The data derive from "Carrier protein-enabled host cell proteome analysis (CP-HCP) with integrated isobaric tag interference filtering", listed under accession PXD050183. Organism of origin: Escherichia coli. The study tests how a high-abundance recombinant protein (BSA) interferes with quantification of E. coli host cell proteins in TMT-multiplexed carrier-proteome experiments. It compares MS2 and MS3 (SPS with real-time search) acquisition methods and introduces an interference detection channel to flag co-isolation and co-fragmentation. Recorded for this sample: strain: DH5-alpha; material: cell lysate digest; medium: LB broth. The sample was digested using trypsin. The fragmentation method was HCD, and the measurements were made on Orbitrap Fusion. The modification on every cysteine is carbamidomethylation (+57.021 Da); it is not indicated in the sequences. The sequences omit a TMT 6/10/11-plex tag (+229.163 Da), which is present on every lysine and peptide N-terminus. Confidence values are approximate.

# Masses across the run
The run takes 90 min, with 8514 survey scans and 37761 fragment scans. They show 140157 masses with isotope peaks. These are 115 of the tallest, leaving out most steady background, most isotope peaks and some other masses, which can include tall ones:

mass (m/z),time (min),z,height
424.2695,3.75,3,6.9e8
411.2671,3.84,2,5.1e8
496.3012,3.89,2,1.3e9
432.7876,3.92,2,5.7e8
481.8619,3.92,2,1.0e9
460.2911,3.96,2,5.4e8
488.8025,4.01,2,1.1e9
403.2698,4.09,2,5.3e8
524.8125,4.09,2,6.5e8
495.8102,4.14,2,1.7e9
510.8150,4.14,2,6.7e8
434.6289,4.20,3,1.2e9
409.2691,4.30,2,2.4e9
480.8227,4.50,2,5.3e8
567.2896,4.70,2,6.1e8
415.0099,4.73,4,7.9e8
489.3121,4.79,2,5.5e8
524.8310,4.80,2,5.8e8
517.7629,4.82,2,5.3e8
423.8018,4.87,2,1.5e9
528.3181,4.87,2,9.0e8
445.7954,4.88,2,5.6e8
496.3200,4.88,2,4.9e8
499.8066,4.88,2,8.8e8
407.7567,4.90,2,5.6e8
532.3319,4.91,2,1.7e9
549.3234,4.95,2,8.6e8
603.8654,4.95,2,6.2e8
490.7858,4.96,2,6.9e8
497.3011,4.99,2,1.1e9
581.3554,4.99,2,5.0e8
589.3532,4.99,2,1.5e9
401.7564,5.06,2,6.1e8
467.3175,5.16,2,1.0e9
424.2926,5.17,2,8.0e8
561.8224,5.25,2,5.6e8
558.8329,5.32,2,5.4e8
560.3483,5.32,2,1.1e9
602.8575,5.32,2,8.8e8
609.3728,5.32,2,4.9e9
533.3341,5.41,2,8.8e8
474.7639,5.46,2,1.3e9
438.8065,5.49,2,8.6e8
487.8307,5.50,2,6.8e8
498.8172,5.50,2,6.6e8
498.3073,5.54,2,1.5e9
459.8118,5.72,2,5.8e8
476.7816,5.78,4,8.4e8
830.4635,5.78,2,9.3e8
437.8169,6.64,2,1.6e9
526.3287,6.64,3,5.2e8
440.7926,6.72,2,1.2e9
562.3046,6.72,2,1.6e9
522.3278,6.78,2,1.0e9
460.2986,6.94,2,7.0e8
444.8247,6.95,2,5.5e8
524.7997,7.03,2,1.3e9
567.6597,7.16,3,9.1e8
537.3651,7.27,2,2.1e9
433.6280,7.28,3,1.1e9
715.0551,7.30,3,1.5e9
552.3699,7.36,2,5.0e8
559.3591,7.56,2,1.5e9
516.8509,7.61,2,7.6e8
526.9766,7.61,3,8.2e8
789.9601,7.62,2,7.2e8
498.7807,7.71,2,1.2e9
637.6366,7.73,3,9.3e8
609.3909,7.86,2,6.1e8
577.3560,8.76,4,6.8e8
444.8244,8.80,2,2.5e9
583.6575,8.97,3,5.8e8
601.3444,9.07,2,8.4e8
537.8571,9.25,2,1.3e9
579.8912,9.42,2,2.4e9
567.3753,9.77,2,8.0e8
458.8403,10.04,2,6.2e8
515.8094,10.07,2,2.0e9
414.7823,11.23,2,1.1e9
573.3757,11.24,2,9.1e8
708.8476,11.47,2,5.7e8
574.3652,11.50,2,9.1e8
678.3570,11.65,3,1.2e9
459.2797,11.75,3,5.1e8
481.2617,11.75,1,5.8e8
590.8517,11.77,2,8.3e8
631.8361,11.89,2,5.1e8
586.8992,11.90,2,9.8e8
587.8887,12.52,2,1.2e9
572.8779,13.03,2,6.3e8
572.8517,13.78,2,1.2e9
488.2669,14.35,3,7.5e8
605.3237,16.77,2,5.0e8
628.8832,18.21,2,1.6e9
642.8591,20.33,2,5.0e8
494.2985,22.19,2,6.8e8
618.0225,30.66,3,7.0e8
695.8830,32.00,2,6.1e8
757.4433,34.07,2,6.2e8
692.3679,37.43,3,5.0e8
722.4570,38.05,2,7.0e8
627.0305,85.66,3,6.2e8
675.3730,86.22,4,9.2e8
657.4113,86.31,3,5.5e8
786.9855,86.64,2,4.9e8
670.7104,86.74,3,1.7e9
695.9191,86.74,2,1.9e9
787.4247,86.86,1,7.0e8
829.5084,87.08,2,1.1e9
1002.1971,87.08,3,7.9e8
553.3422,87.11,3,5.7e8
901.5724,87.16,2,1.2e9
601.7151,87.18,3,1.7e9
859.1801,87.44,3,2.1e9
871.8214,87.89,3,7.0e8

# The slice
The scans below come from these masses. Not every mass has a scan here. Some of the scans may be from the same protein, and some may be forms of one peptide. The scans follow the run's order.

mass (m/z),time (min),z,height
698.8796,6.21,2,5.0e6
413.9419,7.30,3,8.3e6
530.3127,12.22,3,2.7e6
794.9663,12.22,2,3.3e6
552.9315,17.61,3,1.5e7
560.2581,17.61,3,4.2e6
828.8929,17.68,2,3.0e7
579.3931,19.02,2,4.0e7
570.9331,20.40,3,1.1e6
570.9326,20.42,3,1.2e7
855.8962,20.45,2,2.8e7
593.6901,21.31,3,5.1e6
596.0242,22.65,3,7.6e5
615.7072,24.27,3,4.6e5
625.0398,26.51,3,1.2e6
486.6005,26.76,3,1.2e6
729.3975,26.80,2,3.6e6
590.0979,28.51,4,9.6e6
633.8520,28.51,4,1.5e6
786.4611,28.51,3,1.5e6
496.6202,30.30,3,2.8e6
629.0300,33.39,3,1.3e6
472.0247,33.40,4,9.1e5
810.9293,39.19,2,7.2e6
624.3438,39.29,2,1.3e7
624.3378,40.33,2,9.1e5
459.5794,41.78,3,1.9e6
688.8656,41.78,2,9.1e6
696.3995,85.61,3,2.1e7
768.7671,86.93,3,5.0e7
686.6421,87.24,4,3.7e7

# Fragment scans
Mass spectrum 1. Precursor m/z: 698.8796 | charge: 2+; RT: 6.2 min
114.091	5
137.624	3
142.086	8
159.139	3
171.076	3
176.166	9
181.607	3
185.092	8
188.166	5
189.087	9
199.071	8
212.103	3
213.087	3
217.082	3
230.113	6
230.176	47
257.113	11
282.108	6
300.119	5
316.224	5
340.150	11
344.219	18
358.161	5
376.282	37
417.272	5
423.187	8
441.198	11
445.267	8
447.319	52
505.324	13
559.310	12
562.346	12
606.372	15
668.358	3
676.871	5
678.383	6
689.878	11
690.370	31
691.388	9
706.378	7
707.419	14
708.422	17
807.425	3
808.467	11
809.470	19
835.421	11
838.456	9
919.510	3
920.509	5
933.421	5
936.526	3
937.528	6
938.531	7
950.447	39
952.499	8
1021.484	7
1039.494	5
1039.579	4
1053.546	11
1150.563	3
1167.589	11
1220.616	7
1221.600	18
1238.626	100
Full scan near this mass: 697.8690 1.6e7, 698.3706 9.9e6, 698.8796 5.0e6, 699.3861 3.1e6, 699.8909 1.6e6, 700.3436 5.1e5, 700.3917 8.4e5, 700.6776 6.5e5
Peak assignments:
  376.282 y1 +K
  447.319 y2 +A
  562.346 y3 +D
  691.388 y4 +E
  838.456 y5 +F
  952.499 y6 +N
  1053.546 y7 +T
  344.219 b1 +N
  445.267 b2 +T
  559.310 b3 +N
  706.378 b4 +F
  835.421 b5 +E
  950.447 b6 +D
  1021.484 b7 +A
  933.421 b6-NH3
  316.224 a1
  417.272 a2
  678.383 a4
  807.425 a5
  689.878 parent-H2O(2+)
  690.370 parent-NH3(2+)
Best candidate: NTNFEDAK (very high, 99%)
From: Phosphoenolpyruvate-protein phosphotransferase (ptsI, P08839)

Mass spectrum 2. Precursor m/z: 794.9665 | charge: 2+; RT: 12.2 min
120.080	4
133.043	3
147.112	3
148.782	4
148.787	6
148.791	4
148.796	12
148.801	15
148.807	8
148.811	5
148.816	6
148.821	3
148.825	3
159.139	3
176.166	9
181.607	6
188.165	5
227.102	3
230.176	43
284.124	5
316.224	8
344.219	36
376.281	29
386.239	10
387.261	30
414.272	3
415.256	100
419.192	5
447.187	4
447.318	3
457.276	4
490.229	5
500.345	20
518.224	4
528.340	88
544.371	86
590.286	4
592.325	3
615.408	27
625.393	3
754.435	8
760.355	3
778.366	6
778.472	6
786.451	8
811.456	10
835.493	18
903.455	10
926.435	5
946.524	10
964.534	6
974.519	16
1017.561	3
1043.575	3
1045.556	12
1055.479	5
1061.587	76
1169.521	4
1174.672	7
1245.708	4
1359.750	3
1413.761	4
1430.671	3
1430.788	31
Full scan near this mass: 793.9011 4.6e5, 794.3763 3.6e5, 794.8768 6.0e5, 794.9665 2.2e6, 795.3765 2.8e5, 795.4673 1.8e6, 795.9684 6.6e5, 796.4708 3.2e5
Peak assignments:
  376.281 y1 +K
  447.318 y2 +A
  544.371 y3 +P
  615.408 y4 +A
  778.472 y5 +Y
  835.493 y6 +G
  964.534 y7 +E
  1061.587 y8 +P
  1174.672 y9 +L
  1245.708 y10 +A
  344.219 b1 +N
  415.256 b2 +A
  528.340 b3 +L
  625.393 b4 +P
  754.435 b5 +E
  811.456 b6 +G
  974.519 b7 +Y
  1045.556 b8 +A
  946.524 y7-H2O
  1043.575 y8-H2O
  316.224 a1
  387.261 a2
  500.345 a3
  1017.561 a8
  786.451 parent-NH3(2+)
  227.102 int PE
  284.124 int PEG
Best candidate: NALPEGYAPAK (very high, 99%)
From: Phosphodiesterase YfcE (yfcE, P67097)

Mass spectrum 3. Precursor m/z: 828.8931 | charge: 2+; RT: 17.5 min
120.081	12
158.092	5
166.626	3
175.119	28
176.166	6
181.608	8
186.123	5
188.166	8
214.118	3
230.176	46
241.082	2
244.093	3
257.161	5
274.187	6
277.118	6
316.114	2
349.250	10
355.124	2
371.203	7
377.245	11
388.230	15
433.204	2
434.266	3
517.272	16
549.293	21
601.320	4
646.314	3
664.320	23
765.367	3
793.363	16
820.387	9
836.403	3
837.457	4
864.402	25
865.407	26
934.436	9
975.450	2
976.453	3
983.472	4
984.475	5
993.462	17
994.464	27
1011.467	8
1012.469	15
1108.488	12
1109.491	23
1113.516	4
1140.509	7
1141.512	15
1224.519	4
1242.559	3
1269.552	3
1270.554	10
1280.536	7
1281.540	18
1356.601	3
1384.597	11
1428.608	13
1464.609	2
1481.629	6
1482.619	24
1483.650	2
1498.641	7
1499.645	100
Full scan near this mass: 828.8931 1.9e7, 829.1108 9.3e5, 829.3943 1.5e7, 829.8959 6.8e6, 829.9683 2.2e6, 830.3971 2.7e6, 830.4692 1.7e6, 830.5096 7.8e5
Peak assignments:
  175.119 y1 +R
  274.187 y2 +V
  388.230 y3 +N
  517.272 y4 +E
  646.314 y5 +E
  993.462 y8 +EAF
  1108.488 y9 +D
  1280.536 y11 +GD
  377.245 b1 +F
  434.266 b2 +G
  549.293 b3 +D
  664.320 b4 +D
  793.363 b5 +E
  864.402 b6 +A
  1011.467 b7 +F
  1140.509 b8 +E
  1269.552 b9 +E
  158.092 y1-NH3
  257.161 y2-NH3
  371.203 y3-NH3
  975.450 y8-H2O
  976.453 y8-NH3
  349.250 a1
  765.367 a5
  836.403 a6
  983.472 a7
  820.387 parent-NH3(2+)
  316.114 int DEA
  120.081 F immonium
  865.407 b6 iso1
Best candidate: FGDDEAFEENVR (very high, 99%)
From: Aconitate hydratase A (acnA, P25516)

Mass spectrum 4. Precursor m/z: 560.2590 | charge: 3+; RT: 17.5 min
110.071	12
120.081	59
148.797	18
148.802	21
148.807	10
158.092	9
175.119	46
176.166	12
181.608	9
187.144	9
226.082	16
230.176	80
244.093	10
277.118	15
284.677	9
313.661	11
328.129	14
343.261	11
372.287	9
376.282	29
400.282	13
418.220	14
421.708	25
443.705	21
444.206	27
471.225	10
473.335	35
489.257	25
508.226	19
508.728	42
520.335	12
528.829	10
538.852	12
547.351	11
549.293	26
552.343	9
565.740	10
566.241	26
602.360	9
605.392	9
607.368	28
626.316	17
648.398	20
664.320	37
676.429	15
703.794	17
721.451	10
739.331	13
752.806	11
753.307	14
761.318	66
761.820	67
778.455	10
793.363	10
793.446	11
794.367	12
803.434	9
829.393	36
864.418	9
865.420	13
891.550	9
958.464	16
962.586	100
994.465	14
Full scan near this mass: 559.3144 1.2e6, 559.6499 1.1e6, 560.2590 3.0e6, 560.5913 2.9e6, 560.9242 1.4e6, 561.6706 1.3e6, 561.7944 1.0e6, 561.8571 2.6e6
Peak assignments: no ion series assigned
Best candidate: unassigned

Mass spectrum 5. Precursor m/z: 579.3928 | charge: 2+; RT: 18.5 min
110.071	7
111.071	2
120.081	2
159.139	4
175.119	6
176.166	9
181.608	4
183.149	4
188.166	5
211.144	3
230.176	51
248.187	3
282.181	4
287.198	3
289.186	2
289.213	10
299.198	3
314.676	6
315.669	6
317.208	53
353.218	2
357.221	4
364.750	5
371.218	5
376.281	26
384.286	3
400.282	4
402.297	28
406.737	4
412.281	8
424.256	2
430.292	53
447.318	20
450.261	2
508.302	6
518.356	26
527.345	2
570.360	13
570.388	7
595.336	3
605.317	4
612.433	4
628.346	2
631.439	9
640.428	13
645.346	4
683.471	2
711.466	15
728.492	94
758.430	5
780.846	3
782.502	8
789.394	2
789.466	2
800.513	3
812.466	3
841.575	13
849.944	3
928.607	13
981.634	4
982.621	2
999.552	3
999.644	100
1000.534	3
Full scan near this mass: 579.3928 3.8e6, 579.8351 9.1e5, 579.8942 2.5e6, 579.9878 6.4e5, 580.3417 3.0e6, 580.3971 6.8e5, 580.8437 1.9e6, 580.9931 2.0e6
Peak assignments:
  376.281 y1 +K
  447.318 y2 +A
  518.356 y3 +A
  631.439 y4 +L
  728.492 y5 +P
  364.750 y5(2+)
  841.575 y6 +L
  317.208 b1 +S
  430.292 b2 +L
  527.345 b3 +P
  640.428 b4 +L
  711.466 b5 +A
  782.502 b6 +A
  412.281 b2-H2O
  289.213 a1
  402.297 a2
  612.433 a4
  683.471 a5
  570.388 parent-H2O(2+)
Best candidate: SLPLAAK (very high, 99%)
From: Aconitate hydratase A (acnA, P25516)

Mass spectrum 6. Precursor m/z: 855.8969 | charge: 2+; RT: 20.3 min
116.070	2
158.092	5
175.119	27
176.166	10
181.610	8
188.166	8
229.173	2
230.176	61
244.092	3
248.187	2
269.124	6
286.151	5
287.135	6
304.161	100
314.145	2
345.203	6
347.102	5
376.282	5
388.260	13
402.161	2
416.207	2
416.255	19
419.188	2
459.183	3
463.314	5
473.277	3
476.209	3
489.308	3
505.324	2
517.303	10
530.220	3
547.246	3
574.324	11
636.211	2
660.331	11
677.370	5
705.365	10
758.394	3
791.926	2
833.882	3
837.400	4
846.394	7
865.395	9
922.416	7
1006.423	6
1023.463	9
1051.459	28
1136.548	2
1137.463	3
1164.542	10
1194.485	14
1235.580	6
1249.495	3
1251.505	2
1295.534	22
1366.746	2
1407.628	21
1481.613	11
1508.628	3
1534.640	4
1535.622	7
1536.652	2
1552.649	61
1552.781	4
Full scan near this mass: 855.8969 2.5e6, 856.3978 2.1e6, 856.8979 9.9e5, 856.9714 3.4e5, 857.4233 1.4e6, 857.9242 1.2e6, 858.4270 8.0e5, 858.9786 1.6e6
Peak assignments:
  175.119 y1 +R
  304.161 y2 +E
  419.188 y3 +D
  476.209 y4 +G
  547.246 y5 +A
  660.331 y6 +L
  846.394 y8 +GE
  1006.423 y9 +C
  1137.463 y10 +M
  1194.485 y11 +G
  1295.534 y12 +T
  416.255 b1 +W
  517.303 b2 +T
  574.324 b3 +G
  705.365 b4 +M
  865.395 b5 +C
  922.416 b6 +G
  1051.459 b7 +E
  1164.542 b8 +L
  1235.580 b9 +A
  1407.628 b11 +GD
  1536.652 b12 +E
  158.092 y1-NH3
  286.151 y2-H2O
  287.135 y2-NH3
  402.161 y3-NH3
  459.183 y4-NH3
  530.220 y5-NH3
  388.260 a1
  489.308 a2
  837.400 a5
  1023.463 a7
  1136.548 a8
  244.092 int AGD
  347.102 int CGE
Best candidate: WTGMCGELAGDER (very high, 99%)
From: Phosphoenolpyruvate-protein phosphotransferase (ptsI, P08839)

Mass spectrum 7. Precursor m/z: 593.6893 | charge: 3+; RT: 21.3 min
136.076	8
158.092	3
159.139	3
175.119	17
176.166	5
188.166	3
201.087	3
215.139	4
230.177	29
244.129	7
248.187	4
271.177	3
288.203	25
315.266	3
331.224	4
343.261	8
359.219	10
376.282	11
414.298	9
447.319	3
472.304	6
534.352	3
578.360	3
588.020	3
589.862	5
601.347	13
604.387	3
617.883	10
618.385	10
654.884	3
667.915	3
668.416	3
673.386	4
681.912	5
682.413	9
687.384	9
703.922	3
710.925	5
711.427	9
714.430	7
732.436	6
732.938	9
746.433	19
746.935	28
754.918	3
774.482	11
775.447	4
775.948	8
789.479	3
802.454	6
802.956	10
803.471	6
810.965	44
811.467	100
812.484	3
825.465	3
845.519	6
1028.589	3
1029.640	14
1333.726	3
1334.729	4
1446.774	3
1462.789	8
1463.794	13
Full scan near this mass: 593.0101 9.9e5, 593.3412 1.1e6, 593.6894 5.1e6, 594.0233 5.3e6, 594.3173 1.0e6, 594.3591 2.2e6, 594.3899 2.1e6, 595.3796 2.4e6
Peak assignments:
  175.119 y1 +R
  288.203 y2 +L
  589.862 y7(2+)
  710.925 y9(2+) +IE
  359.219 b1 +E
  472.304 b2 +I
  601.347 b3 +E
  714.430 b4 +I
  617.883 b6(2+) +YK
  681.912 b7(2+) +Q
  746.433 b8(2+) +E
  158.092 y1-NH3
  271.177 y2-NH3
  673.386 b7-NH3(2+)
  331.224 a1
  588.020 parent-NH3(3+)
  136.076 Y immonium
  618.385 b6(2+) iso1
  711.427 y9(2+) iso1
  746.935 b8(2+) iso1
Best candidate: EIEIYKQELR (very high, 99%)
From: Phosphoenolpyruvate-protein phosphotransferase (ptsI, P08839)

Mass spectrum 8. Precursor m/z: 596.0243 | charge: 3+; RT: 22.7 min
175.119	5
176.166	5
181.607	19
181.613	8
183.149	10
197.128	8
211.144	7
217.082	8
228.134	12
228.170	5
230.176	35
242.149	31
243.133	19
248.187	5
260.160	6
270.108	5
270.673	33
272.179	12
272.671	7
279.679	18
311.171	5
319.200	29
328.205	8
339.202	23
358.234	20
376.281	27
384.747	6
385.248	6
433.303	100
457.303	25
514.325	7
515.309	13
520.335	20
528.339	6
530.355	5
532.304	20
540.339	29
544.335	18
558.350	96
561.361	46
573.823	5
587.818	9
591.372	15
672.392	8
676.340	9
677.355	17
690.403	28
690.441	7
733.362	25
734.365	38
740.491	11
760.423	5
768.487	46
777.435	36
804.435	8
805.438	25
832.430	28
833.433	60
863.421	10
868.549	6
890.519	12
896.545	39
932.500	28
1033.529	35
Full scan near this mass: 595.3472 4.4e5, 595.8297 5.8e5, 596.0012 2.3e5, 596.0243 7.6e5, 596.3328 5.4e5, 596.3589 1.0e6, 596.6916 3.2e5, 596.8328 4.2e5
Peak assignments:
  376.281 y1 +K
  433.303 y2 +G
  561.361 y3 +Q
  690.403 y4 +E
  777.435 y5 +S
  890.519 y6 +L
  358.234 b1 +Q
  457.303 b2 +V
  558.350 b3 +T
  768.487 b5 +PL
  896.545 b6 +Q
  544.335 y3-NH3
  272.671 y3-NH3(2+)
  672.392 y4-H2O
  760.423 y5-NH3
  540.339 b3-H2O
  530.355 a3
  740.491 a5
  868.549 a6
  217.082 int SE
Best candidate: QVTPLQLSEQGK (very high, 99%)
From: HTH-type transcriptional regulator YjiE (yjiE, P39376)

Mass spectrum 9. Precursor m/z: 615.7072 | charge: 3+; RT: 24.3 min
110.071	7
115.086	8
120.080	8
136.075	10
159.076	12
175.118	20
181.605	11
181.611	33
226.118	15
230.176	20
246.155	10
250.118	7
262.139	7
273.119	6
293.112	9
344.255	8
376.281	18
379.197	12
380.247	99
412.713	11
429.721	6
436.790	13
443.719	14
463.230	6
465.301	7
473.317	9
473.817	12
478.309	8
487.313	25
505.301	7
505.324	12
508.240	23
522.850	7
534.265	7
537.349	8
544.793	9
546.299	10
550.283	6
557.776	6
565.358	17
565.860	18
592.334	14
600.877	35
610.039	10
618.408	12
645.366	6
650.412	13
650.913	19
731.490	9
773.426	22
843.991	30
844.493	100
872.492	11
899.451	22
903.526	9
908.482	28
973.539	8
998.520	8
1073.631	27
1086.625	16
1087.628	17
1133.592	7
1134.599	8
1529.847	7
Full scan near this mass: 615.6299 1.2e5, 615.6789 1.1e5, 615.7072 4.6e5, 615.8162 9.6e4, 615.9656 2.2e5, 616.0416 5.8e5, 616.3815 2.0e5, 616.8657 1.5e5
Peak assignments:
  175.118 y1 +R
  546.299 y5
  645.366 y6 +V
  773.426 y8 +GA
  872.492 y9 +V
  973.539 y10 +T
  1086.625 y11 +L
  380.247 b3(2+) +KGD
  436.790 b4(2+) +L
  487.313 b5(2+) +T
  565.358 b7(2+) +VG
  600.877 b8(2+) +A
  650.412 b9(2+) +V
  592.334 y12-H2O(2+)
  478.309 b5-H2O(2+)
  731.490 a3
  610.039 parent-NH3(3+)
  565.860 b7(2+) iso1
  650.913 b9(2+) iso1
  1087.628 y11 iso1
Best candidate: KGDLTVGAVLSGNR (very high, 99%)
From: a variant or close relative of Aconitate hydratase A (acnA, P25516)

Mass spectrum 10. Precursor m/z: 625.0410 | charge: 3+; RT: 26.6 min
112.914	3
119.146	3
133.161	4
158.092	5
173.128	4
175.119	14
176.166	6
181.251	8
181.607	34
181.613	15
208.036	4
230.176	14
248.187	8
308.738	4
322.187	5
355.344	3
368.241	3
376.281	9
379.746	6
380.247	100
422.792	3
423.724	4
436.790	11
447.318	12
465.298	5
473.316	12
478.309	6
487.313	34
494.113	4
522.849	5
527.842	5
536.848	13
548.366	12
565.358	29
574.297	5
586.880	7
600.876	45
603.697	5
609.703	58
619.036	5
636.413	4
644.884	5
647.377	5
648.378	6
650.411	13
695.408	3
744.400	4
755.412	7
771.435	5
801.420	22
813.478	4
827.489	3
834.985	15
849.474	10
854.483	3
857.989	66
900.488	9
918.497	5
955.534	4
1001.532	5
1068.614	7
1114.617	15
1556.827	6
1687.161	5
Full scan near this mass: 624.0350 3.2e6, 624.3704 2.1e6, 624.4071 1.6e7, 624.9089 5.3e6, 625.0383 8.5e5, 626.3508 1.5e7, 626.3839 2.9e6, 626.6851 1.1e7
Relative to scan 9, the neutral mass is about 28.00 Da heavier. The peaks in common include scan 9's b3(2+), b4(2+), b5(2+), b7(2+), b8(2+), b9(2+) and y1. Shifted by that mass: that scan's y5 to 574.297, y8 to 801.420, y9 to 900.488, y10 to 1001.532, y11 to 1114.617.
Peak assignments:
  175.119 y1 +R
  574.297 y5
  744.400 y7 +AV
  801.420 y8 +G
  900.488 y9 +V
  1001.532 y10 +T
  1114.617 y11 +L
  380.247 b3(2+) +KGD
  436.790 b4(2+) +L
  487.313 b5(2+) +T
  536.848 b6(2+) +V
  565.358 b7(2+) +G
  600.876 b8(2+) +A
  650.411 b9(2+) +V
  158.092 y1-NH3
  478.309 b5-H2O(2+)
  527.842 b6-H2O(2+)
  619.036 parent-H2O(3+)
Best candidate: KGDLTVGAVLS(+27.99)GNR (high, 85%)
From: a variant or close relative of Aconitate hydratase A (acnA, P25516)

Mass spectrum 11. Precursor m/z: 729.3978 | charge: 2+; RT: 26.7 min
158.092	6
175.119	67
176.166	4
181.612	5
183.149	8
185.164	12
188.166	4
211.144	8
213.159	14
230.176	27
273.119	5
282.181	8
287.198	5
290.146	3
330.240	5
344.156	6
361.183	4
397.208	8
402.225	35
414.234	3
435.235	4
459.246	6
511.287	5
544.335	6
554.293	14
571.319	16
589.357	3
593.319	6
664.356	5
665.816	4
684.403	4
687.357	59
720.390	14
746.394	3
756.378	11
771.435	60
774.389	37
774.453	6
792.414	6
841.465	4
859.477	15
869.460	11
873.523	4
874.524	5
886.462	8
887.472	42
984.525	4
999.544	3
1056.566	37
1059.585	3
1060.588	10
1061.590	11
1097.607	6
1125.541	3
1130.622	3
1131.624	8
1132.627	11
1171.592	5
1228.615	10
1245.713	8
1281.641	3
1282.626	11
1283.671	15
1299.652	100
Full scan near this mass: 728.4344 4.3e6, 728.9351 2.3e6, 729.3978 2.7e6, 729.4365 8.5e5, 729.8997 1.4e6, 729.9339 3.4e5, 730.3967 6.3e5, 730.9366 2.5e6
Peak assignments:
  175.119 y1 +R
  290.146 y2 +D
  361.183 y3 +A
  571.319 y5 +PL
  684.403 y6 +L
  771.435 y7 +S
  886.462 y8 +D
  999.544 y9 +L
  1056.566 y10 +G
  1171.592 y11 +D
  459.246 b3 +GDG
  687.357 b5 +LD
  774.389 b6 +S
  887.472 b7 +L
  984.525 b8 +P
  1097.607 b9 +L
  1283.671 b11 +AD
  158.092 y1-NH3
  273.119 y2-NH3
  344.156 y3-NH3
  554.293 y5-NH3
  756.378 b6-H2O
  869.460 b7-H2O
  859.477 a7
  720.390 parent-H2O(2+)
  183.149 int LP-CO
  211.144 int LP
  282.181 int PLA
  397.208 int PLAD
Best candidate: GDGLDSLPLADR (very high, 99%)
From: Aconitate hydratase A (acnA, P25516)

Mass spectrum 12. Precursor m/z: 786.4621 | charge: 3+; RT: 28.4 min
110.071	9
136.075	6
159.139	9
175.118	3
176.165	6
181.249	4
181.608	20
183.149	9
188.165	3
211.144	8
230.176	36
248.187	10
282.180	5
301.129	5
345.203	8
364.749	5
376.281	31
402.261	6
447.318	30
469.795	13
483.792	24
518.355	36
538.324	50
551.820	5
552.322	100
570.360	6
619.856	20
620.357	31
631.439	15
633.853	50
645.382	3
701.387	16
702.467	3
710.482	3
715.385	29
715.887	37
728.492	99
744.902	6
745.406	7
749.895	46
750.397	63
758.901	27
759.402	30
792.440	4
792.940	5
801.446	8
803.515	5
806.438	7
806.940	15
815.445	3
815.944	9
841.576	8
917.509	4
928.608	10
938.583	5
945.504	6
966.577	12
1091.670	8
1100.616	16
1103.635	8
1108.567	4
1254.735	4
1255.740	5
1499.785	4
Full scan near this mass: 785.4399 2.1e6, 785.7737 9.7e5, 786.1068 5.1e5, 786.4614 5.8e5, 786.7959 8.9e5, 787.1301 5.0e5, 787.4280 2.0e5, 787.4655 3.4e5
Relative to scan 5, the neutral mass is about 1199.59 Da heavier. Shared peaks include scan 5's y1, y2, y3, y4, y5, y5(2+) and y6.
Peak assignments:
  376.281 y1 +K
  447.318 y2 +A
  518.355 y3 +A
  631.439 y4 +L
  728.492 y5 +P
  364.749 y5(2+)
  841.576 y6 +L
  928.608 y7 +S
  1091.670 y8 +Y
  1254.735 y9 +Y
  345.203 b1 +D
  702.467 b2 +K
  803.515 b3 +T
  402.261 b3(2+)
  966.577 b4 +Y
  483.792 b4(2+)
  1103.635 b5 +H
  552.322 b5(2+)
  633.853 b6(2+) +Y
  715.385 b7(2+) +Y
  758.901 b8(2+) +S
  815.445 b9(2+) +L
  1499.785 b8-NH3
  749.895 b8-H2O(2+)
  750.397 b8-NH3(2+)
  806.438 b9-H2O(2+)
  806.940 b9-NH3(2+)
  938.583 a4
  110.071 H immonium
  136.075 Y immonium
  715.887 b7(2+) iso1
  759.402 b8(2+) iso1
  1255.740 y9 iso1
Best candidate: DKTYHYYSLPLAAK (very high, 99%)
From: Aconitate hydratase A (acnA, P25516)

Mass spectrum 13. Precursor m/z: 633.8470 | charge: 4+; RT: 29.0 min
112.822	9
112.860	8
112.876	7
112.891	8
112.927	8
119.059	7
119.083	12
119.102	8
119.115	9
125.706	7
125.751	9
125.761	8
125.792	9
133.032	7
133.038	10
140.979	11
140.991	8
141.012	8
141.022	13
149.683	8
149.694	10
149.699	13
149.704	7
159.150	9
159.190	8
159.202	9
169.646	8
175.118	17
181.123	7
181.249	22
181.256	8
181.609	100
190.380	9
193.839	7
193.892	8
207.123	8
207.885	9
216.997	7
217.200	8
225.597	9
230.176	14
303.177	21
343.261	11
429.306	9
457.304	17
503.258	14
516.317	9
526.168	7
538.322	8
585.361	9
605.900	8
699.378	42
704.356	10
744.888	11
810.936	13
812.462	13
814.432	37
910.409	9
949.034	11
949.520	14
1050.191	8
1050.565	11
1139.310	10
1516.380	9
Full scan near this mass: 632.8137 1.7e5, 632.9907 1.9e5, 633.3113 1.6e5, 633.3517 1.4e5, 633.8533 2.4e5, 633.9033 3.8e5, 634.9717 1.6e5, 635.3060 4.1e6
Peak assignments:
  175.118 y1 +R
  303.177 y2 +Q
  503.258 y4 +AE
  699.378 y6 +PV
  812.462 y7 +L
  949.520 y8 +H
  1050.565 y9 +T
  704.356 y12(2+) +YGH
  457.304 b2 +LN
  585.361 b3 +Q
  814.432 b5 +ND
  744.888 y13-H2O(2+)
  429.306 a2
Best candidate: LNQNDVLVYGHTHLPVAEQR (very high, 99%)
From: Phosphodiesterase YfcE (yfcE, P67097)

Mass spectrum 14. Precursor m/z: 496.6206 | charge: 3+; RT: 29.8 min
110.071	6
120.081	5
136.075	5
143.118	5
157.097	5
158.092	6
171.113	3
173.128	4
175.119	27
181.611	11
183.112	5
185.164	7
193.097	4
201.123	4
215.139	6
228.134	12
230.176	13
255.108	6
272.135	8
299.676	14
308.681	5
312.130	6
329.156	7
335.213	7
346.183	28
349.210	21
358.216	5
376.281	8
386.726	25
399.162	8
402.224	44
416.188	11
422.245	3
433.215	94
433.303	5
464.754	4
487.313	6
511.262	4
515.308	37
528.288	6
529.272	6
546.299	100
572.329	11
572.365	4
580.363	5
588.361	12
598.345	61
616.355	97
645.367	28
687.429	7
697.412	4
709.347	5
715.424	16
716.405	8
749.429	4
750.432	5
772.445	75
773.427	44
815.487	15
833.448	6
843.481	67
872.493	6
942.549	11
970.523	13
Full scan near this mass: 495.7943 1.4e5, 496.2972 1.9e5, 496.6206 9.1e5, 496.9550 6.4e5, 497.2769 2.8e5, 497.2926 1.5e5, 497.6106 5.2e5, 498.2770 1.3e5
Against scan 9, the neutral mass is about 357.26 Da lighter. Shared peaks include that scan's y1, y5, y6, y8 and y9.
Peak assignments:
  175.119 y1 +R
  346.183 y3 +GN
  433.215 y4 +S
  546.299 y5 +L
  645.367 y6 +V
  716.405 y7 +A
  773.427 y8 +G
  872.493 y9 +V
  402.224 b2 +GD
  515.308 b3 +L
  616.355 b4 +T
  715.424 b5 +V
  772.445 b6 +G
  843.481 b7 +A
  942.549 b8 +V
  158.092 y1-NH3
  272.135 y2-NH3
  329.156 y3-NH3
  416.188 y4-NH3
  528.288 y5-H2O
  529.272 y5-NH3
  598.345 b4-H2O
  697.412 b5-H2O
  487.313 a3
  687.429 a5
  815.487 a7
  143.118 int AV-CO
  157.097 int VG
  171.113 int AV
  173.128 int TV-CO
  183.112 int TV-H2O
  201.123 int TV
  215.139 int LT
  228.134 int VGA
Best candidate: GDLTVGAVLSGNR (very high, 99%)
From: a variant or close relative of Aconitate hydratase A (acnA, P25516)

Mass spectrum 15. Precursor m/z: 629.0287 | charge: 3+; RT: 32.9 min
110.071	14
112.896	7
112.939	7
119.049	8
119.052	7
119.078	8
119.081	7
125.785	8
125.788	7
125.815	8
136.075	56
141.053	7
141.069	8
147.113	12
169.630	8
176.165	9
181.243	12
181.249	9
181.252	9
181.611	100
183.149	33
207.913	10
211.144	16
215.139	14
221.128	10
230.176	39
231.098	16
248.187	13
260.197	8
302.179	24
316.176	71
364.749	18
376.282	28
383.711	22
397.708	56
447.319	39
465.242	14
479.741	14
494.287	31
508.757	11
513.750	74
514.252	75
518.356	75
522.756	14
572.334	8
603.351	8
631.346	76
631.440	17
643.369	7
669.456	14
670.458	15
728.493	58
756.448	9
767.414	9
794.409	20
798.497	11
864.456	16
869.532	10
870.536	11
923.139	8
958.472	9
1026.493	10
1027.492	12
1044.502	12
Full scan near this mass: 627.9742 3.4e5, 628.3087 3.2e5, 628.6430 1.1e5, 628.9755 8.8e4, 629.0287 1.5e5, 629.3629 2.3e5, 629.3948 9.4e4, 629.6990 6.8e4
Against scan 12, this peptide measures about 472.30 Da lighter. Shared peaks include scan 12's y1, y2, y3, y4, y5 and y5(2+). Shifted by that mass, divided by the ion's charge: that scan's b4 to 494.287 (b2 here), b5 to 631.346 (b3 here), b5(2+) to 316.176 (b3(2+) here), b6(2+) to 397.708 (b4(2+) here), b8(2+) to 522.756 (b6(2+) here).
Peak assignments:
  376.282 y1 +K
  447.319 y2 +A
  518.356 y3 +A
  631.440 y4 +L
  728.493 y5 +P
  364.749 y5(2+)
  494.287 b2 +TY
  631.346 b3 +H
  316.176 b3(2+)
  794.409 b4 +Y
  397.708 b4(2+)
  1044.502 b6 +YS
  522.756 b6(2+)
  1026.493 b6-H2O
  513.750 b6-H2O(2+)
  603.351 a3
  183.149 int LP-CO
  211.144 int LP
  110.071 H immonium
  136.075 Y immonium
  514.252 b6-H2O(2+) iso1
  1027.492 b6-H2O iso1
Best candidate: TYHYYSLPLAAK (very high, 99%)
From: Aconitate hydratase A (acnA, P25516)

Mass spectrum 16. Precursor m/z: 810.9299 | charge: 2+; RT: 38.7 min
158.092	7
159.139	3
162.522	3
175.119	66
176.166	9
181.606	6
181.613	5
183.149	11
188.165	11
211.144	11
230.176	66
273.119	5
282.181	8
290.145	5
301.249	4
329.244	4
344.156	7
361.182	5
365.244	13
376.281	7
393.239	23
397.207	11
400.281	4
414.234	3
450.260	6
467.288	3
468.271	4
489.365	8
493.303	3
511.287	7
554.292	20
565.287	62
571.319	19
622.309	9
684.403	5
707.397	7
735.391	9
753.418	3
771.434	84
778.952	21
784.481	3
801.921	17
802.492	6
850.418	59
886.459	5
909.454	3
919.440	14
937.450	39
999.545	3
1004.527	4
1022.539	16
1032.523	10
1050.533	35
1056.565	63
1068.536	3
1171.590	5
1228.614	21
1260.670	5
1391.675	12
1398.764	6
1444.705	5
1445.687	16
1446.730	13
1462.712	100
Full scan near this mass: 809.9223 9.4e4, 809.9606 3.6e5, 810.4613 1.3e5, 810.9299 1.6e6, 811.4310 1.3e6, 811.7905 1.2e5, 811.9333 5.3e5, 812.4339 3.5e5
Against scan 11, this peptide measures about 163.06 Da heavier. Recurring here: scan 11's y3, y5, y6, y7, y8, y9, y10 and y11. Moved by the same mass: that scan's b3 to 622.309 (b4 here), b5 to 850.418 (b6 here), b6 to 937.450 (b7 here), b7 to 1050.533 (b8 here), b9 to 1260.670 (b10 here).
Peak assignments:
  175.119 y1 +R
  290.145 y2 +D
  361.182 y3 +A
  571.319 y5 +PL
  684.403 y6 +L
  771.434 y7 +S
  886.459 y8 +D
  999.545 y9 +L
  1056.565 y10 +G
  1171.590 y11 +D
  1228.614 y12 +G
  393.239 b1 +Y
  450.260 b2 +G
  565.287 b3 +D
  622.309 b4 +G
  735.391 b5 +L
  850.418 b6 +D
  937.450 b7 +S
  1050.533 b8 +L
  1260.670 b10 +PL
  1446.730 b12 +AD
  158.092 y1-NH3
  273.119 y2-NH3
  344.156 y3-NH3
  554.292 y5-NH3
  753.418 y7-H2O
  919.440 b7-H2O
  1032.523 b8-H2O
  365.244 a1
  909.454 a7
  1022.539 a8
  801.921 parent-H2O(2+)
  183.149 int LP-CO
  211.144 int LP
  282.181 int PLA
  397.207 int PLAD
Best candidate: YGDGLDSLPLADR (very high, 99%)
From: Aconitate hydratase A (acnA, P25516)

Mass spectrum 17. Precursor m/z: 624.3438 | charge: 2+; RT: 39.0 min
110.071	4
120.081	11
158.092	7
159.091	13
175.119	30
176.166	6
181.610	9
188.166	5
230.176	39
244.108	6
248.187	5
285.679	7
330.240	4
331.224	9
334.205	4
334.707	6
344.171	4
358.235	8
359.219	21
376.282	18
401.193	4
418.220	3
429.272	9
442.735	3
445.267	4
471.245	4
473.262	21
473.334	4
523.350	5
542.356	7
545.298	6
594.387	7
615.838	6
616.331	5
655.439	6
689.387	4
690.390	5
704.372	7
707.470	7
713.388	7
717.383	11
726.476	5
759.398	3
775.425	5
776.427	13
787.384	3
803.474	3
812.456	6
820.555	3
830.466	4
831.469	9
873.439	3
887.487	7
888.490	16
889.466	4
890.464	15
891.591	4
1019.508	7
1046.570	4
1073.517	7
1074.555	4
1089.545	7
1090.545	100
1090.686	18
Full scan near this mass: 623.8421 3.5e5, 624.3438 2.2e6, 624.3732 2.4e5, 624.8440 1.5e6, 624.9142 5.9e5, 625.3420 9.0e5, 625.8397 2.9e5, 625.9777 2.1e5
Peak assignments:
  175.119 y1 +R
  418.220 y3 +GW
  775.425 y6 +PFL
  889.466 y7 +N
  359.219 b1 +E
  473.262 b2 +N
  717.383 b4 +PF
  830.466 b5 +L
  887.487 b6 +G
  158.092 y1-NH3
  344.171 y2-NH3
  401.193 y3-NH3
  812.456 b5-H2O
  331.224 a1
  445.267 a2
  689.387 a4
  615.838 parent-NH3(2+)
  120.081 F immonium
  159.091 W immonium
Best candidate: ENPFLGWR (very high, 99%)
From: Phosphoenolpyruvate-protein phosphotransferase (ptsI, P08839)

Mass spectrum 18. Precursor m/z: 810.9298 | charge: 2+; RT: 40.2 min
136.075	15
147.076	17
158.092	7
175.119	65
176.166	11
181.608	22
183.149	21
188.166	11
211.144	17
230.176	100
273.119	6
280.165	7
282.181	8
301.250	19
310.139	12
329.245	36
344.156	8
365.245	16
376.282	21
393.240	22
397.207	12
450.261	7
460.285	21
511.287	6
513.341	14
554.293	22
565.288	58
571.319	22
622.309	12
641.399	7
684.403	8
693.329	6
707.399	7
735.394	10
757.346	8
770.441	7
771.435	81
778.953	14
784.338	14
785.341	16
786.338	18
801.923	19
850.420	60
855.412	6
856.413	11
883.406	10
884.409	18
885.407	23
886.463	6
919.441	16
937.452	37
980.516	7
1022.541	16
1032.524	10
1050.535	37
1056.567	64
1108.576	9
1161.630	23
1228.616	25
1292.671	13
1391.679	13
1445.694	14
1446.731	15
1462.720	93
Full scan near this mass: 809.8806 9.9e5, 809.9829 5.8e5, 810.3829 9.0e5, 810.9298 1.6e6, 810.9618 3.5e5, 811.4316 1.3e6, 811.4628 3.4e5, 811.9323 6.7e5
Same precursor as scan 16, but 2 min later. Shared peaks include that scan's b12, y1, y5, y6, y7, y8, y10 and y12.
Peak assignments:
  175.119 y1 +R
  571.319 y5
  684.403 y6 +L
  771.435 y7 +S
  886.463 y8 +D
  1056.567 y10 +GL
  1228.616 y12 +GD
  393.240 b1 +Y
  450.261 b2 +G
  565.288 b3 +D
  622.309 b4 +G
  735.394 b5 +L
  850.420 b6 +D
  937.452 b7 +S
  1050.535 b8 +L
  1446.731 b12
  158.092 y1-NH3
  273.119 y2-NH3
  344.156 y3-NH3
  554.293 y5-NH3
  919.441 b7-H2O
  1032.524 b8-H2O
  365.245 a1
  707.399 a5
  1022.541 a8
  801.923 parent-H2O(2+)
  183.149 int LP-CO
  211.144 int LP
  282.181 int PLA
  397.207 int PLAD
  136.075 Y immonium
Best candidate: YGDGLDSLPLADR (very high, 99%)
From: Aconitate hydratase A (acnA, P25516)

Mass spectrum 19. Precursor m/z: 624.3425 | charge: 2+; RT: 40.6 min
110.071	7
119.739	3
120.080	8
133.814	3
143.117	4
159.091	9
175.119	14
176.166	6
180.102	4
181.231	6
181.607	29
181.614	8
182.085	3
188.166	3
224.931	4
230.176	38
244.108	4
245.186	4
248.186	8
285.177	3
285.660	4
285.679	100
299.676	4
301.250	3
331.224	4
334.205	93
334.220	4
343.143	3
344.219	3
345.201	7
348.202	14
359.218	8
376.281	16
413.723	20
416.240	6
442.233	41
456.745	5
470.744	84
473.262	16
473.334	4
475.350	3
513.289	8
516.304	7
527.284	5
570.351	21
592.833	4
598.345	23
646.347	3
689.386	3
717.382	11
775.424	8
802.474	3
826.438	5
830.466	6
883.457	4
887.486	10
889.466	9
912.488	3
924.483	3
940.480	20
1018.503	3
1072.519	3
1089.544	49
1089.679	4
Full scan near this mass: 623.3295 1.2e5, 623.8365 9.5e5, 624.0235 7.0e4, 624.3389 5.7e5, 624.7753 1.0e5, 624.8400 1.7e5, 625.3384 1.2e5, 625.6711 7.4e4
The same precursor as scan 17, but 2 min later. The peaks in common include that scan's b1, b2, b4, b5, b6, y1, y6 and y7.
Peak assignments:
  175.119 y1 +R
  775.424 y6
  889.466 y7 +N
  359.218 b1 +E
  473.262 b2 +N
  717.382 b4 +PF
  830.466 b5 +L
  887.486 b6 +G
  331.224 a1
  689.386 a4
  802.474 a5
  120.080 F immonium
  159.091 W immonium
Best candidate: ENPFLGWR (moderate, 80%)
From: Phosphoenolpyruvate-protein phosphotransferase (ptsI, P08839), if the peptide is right

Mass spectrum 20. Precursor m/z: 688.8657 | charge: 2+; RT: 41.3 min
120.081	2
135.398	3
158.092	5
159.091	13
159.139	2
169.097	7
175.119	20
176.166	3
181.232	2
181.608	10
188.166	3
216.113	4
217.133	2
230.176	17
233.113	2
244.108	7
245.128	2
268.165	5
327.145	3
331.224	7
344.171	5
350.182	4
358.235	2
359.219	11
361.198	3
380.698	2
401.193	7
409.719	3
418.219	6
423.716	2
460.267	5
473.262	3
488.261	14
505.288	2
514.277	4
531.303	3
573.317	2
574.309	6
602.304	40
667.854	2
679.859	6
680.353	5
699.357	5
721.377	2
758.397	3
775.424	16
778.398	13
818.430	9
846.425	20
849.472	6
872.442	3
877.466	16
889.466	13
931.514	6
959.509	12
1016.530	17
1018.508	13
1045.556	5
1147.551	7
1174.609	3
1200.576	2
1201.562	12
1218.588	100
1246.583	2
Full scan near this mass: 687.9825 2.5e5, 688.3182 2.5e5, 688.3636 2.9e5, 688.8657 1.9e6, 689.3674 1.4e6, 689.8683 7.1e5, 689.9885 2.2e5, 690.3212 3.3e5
Relative to scan 17, this peptide measures about 129.04 Da heavier. Shared peaks include scan 17's b1, y1, y3, y6 and y7. Shifted by that mass: scan 17's b2 to 602.304 (b3 here), b4 to 846.425 (b5 here), b5 to 959.509 (b6 here), b6 to 1016.530 (b7 here).
Peak assignments:
  175.119 y1 +R
  361.198 y2 +W
  418.219 y3 +G
  531.303 y4 +L
  775.424 y6 +PF
  889.466 y7 +N
  1018.508 y8 +E
  359.219 b1 +E
  488.261 b2 +E
  602.304 b3 +N
  699.357 b4 +P
  846.425 b5 +F
  959.509 b6 +L
  1016.530 b7 +G
  158.092 y1-NH3
  344.171 y2-NH3
  401.193 y3-NH3
  514.277 y4-NH3
  758.397 y6-NH3
  872.442 y7-NH3
  331.224 a1
  460.267 a2
  574.309 a3
  818.430 a5
  931.514 a6
  679.859 parent-H2O(2+)
  680.353 parent-NH3(2+)
  216.113 int GW-CO
  217.133 int PF-CO
  244.108 int GW
  245.128 int PF
  120.081 F immonium
  159.091 W immonium
Best candidate: EENPFLGWR (very high, 99%)
From: Phosphoenolpyruvate-protein phosphotransferase (ptsI, P08839)

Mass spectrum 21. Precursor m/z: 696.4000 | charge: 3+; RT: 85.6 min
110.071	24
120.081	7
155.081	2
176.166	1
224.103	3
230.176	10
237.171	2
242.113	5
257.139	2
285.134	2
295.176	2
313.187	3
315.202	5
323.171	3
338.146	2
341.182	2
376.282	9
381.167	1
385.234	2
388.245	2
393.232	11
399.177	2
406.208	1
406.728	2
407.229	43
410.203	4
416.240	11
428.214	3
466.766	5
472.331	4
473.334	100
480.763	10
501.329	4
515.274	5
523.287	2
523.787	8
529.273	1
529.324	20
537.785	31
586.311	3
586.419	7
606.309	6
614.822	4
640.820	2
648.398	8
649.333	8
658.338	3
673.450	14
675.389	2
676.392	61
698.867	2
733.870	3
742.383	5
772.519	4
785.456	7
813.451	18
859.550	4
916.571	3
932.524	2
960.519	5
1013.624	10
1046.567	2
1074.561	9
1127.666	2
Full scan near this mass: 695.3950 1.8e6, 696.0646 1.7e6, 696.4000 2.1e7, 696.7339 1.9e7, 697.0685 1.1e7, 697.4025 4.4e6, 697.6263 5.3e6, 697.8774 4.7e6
Peak assignments:
  376.282 y1 +K
  473.334 y2 +P
  237.171 y2(2+)
  586.419 y3 +I
  673.450 y4 +S
  772.519 y5 +V
  859.550 y6 +S
  916.571 y7 +G
  1013.624 y8 +P
  1127.666 y9 +N
  416.240 b2 +GE
  529.324 b3 +I
  676.392 b4 +F
  813.451 b5 +H
  407.229 b5(2+)
  960.519 b6 +F
  480.763 b6(2+)
  1074.561 b7 +N
  537.785 b7(2+)
  586.311 b8(2+) +P
  614.822 b9(2+) +G
  658.338 b10(2+) +S
  529.273 b7-NH3(2+)
  606.309 b9-NH3(2+)
  649.333 b10-H2O(2+)
  698.867 b11-H2O(2+)
  742.383 b12-H2O(2+)
  388.245 a2
  501.329 a3
  648.398 a4
  785.456 a5
  932.524 a6
  1046.567 a7
  155.081 int PG
  224.103 int PGS-H2O
  242.113 int PGS
  257.139 int FH-CO
  285.134 int FH
  341.182 int PGSV
  399.177 int HFN
  428.214 int PGSVS
  110.071 H immonium
  120.081 F immonium
Best candidate: GEIFHFNPGSVSIPK (very high, 99%)
From: Phosphodiesterase YfcE (yfcE, P67097)

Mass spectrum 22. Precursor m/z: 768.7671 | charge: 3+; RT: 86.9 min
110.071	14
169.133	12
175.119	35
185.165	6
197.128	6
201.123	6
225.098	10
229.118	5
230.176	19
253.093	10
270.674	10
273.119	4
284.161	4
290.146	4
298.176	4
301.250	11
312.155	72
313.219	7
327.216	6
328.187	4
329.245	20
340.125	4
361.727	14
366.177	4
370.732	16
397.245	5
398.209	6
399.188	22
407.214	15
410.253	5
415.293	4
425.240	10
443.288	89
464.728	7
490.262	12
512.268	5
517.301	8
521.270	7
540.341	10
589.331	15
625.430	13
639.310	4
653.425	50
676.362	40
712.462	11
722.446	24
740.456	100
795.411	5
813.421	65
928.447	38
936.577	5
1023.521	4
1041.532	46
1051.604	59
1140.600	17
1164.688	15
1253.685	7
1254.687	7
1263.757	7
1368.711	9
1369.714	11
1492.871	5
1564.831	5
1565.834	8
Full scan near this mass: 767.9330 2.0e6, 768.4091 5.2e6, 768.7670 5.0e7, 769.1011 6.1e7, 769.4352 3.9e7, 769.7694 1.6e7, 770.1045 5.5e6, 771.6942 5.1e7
Peak assignments:
  175.119 y1 +R
  290.146 y2 +D
  490.262 y4 +TV
  589.331 y5 +V
  676.362 y6 +S
  813.421 y7 +H
  407.214 y7(2+)
  928.447 y8 +D
  464.728 y8(2+)
  1041.532 y9 +I
  521.270 y9(2+)
  1140.600 y10 +V
  1253.685 y11 +L
  1368.711 y12 +D
  1564.831 y14 +PV
  653.425 b4
  740.456 b5 +S
  936.577 b7 +PV
  1051.604 b8 +D
  1164.688 b9 +L
  1263.757 b10 +V
  273.119 y2-NH3
  795.411 y7-H2O
  398.209 y7-H2O(2+)
  1023.521 y9-H2O
  512.268 y9-H2O(2+)
  722.446 b5-H2O
  169.133 int PV-CO
  197.128 int PV
  201.123 int LS
  225.098 int HS
  229.118 int DL
  253.093 int DH
  284.161 int SPV
  298.176 int PLS
  312.155 int PVD
  328.187 int VDL
  340.125 int DHS
  366.177 int IDH
  397.245 int LSPV
  399.188 int SPVD
  425.240 int PVDL
  110.071 H immonium
  1254.687 y11 iso1
  1369.714 y12 iso1
  1565.834 y14 iso1
Best candidate: VNPLSPVDLVIDHSVTVDR (very high, 99%)
From: Aconitate hydratase A (acnA, P25516)

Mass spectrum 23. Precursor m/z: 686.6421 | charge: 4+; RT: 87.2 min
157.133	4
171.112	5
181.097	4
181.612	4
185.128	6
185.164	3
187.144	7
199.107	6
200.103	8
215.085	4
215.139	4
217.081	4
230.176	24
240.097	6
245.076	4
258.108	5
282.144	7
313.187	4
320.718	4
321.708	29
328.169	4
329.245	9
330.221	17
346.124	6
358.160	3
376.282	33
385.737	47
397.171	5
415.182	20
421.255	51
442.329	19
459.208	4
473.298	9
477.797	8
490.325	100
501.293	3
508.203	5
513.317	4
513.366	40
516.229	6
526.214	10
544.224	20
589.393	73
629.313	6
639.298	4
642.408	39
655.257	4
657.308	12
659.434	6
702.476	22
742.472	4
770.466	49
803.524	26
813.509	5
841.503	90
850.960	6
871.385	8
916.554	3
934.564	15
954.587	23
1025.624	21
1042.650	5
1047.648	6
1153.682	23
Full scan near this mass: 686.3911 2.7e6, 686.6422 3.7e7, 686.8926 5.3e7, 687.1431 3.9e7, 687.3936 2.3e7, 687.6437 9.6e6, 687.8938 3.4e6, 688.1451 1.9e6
Peak assignments:
  376.282 y1 +K
  490.325 y2 +N
  589.393 y3 +V
  702.476 y4 +L
  803.524 y5 +T
  934.564 y6 +M
  1047.648 y7 +L
  329.245 b1 +V
  442.329 b2 +L
  513.366 b3 +A
  642.408 b4 +E
  770.466 b5 +Q
  841.503 b6 +A
  954.587 b7 +L
  1025.624 b8 +A
  1153.682 b9 +Q
  473.298 y2-NH3
  916.554 y6-H2O
  850.960 y13-H2O(2+)
  742.472 a5
  813.509 a6
  157.133 int LA-CO
  171.112 int PT-CO
  181.097 int PT-H2O
  185.128 int LA
  187.144 int TL-CO
  199.107 int PT
  200.103 int QA
  215.139 int TL
  217.081 int TD
  240.097 int EQ-H2O
  245.076 int DE
  258.108 int EQ
  313.187 int QAL
  346.124 int TDE
  358.160 int DEL
  459.208 int TDEL
Best candidate: VLAEQALAQPTTDELMTLVNK (very high, 99%)
From: Phosphoenolpyruvate-protein phosphotransferase (ptsI, P08839)

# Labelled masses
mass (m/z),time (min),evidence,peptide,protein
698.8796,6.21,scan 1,NTNFEDAK,ptsI
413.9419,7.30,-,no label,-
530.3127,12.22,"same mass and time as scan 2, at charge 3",NALPEGYAPAK,yfcE
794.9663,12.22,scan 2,NALPEGYAPAK,yfcE
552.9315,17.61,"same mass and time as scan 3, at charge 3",FGDDEAFEENVR,acnA
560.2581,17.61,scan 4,no label,-
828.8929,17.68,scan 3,FGDDEAFEENVR,acnA
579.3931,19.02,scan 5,SLPLAAK,acnA
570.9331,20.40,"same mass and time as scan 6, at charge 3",WTGMCGELAGDER,ptsI
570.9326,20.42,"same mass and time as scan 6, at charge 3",WTGMCGELAGDER,ptsI
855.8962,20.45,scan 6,WTGMCGELAGDER,ptsI
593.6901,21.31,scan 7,EIEIYKQELR,ptsI
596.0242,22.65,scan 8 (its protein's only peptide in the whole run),QVTPLQLSEQGK,yjiE (rests on one peptide)
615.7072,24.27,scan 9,KGDLTVGAVLSGNR,a variant or close relative of acnA
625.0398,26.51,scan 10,KGDLTVGAVLS(+27.99)GNR,a variant or close relative of acnA
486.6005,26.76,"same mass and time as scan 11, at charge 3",GDGLDSLPLADR,acnA
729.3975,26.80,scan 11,GDGLDSLPLADR,acnA
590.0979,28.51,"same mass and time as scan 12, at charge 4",DKTYHYYSLPLAAK,acnA
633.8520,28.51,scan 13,LNQNDVLVYGHTHLPVAEQR,yfcE
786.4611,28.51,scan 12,DKTYHYYSLPLAAK,acnA
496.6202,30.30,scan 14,GDLTVGAVLSGNR,a variant or close relative of acnA
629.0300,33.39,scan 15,TYHYYSLPLAAK,acnA
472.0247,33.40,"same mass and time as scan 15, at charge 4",TYHYYSLPLAAK,acnA
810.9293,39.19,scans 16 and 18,YGDGLDSLPLADR,acnA
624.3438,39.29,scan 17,ENPFLGWR,ptsI
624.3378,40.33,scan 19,ENPFLGWR (uncertain),"ptsI, if the peptide is right"
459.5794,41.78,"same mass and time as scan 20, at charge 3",EENPFLGWR,ptsI
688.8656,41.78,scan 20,EENPFLGWR,ptsI
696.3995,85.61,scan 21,GEIFHFNPGSVSIPK,yfcE
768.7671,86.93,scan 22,VNPLSPVDLVIDHSVTVDR,acnA
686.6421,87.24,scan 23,VLAEQALAQPTTDELMTLVNK,ptsI

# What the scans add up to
- Scans 1, 6, 7, 17, 20 and 23: 6 peptides of Phosphoenolpyruvate-protein phosphotransferase (ptsI, P08839). These scans cover residues 350-358, 405-414, 498-510 and 539-567 of its 575 residues. Scan 19 may belong here too.
- Scans 2, 13 and 21: 3 peptides of Phosphodiesterase YfcE (yfcE, P67097). These scans cover residues 45-55 and 117-151 of its 184 residues.
- Scans 3, 5, 9, 10, 11, 12, 14, 15, 16, 18 and 22: 9 peptides of Aconitate hydratase A (acnA, P25516) or of its close relatives.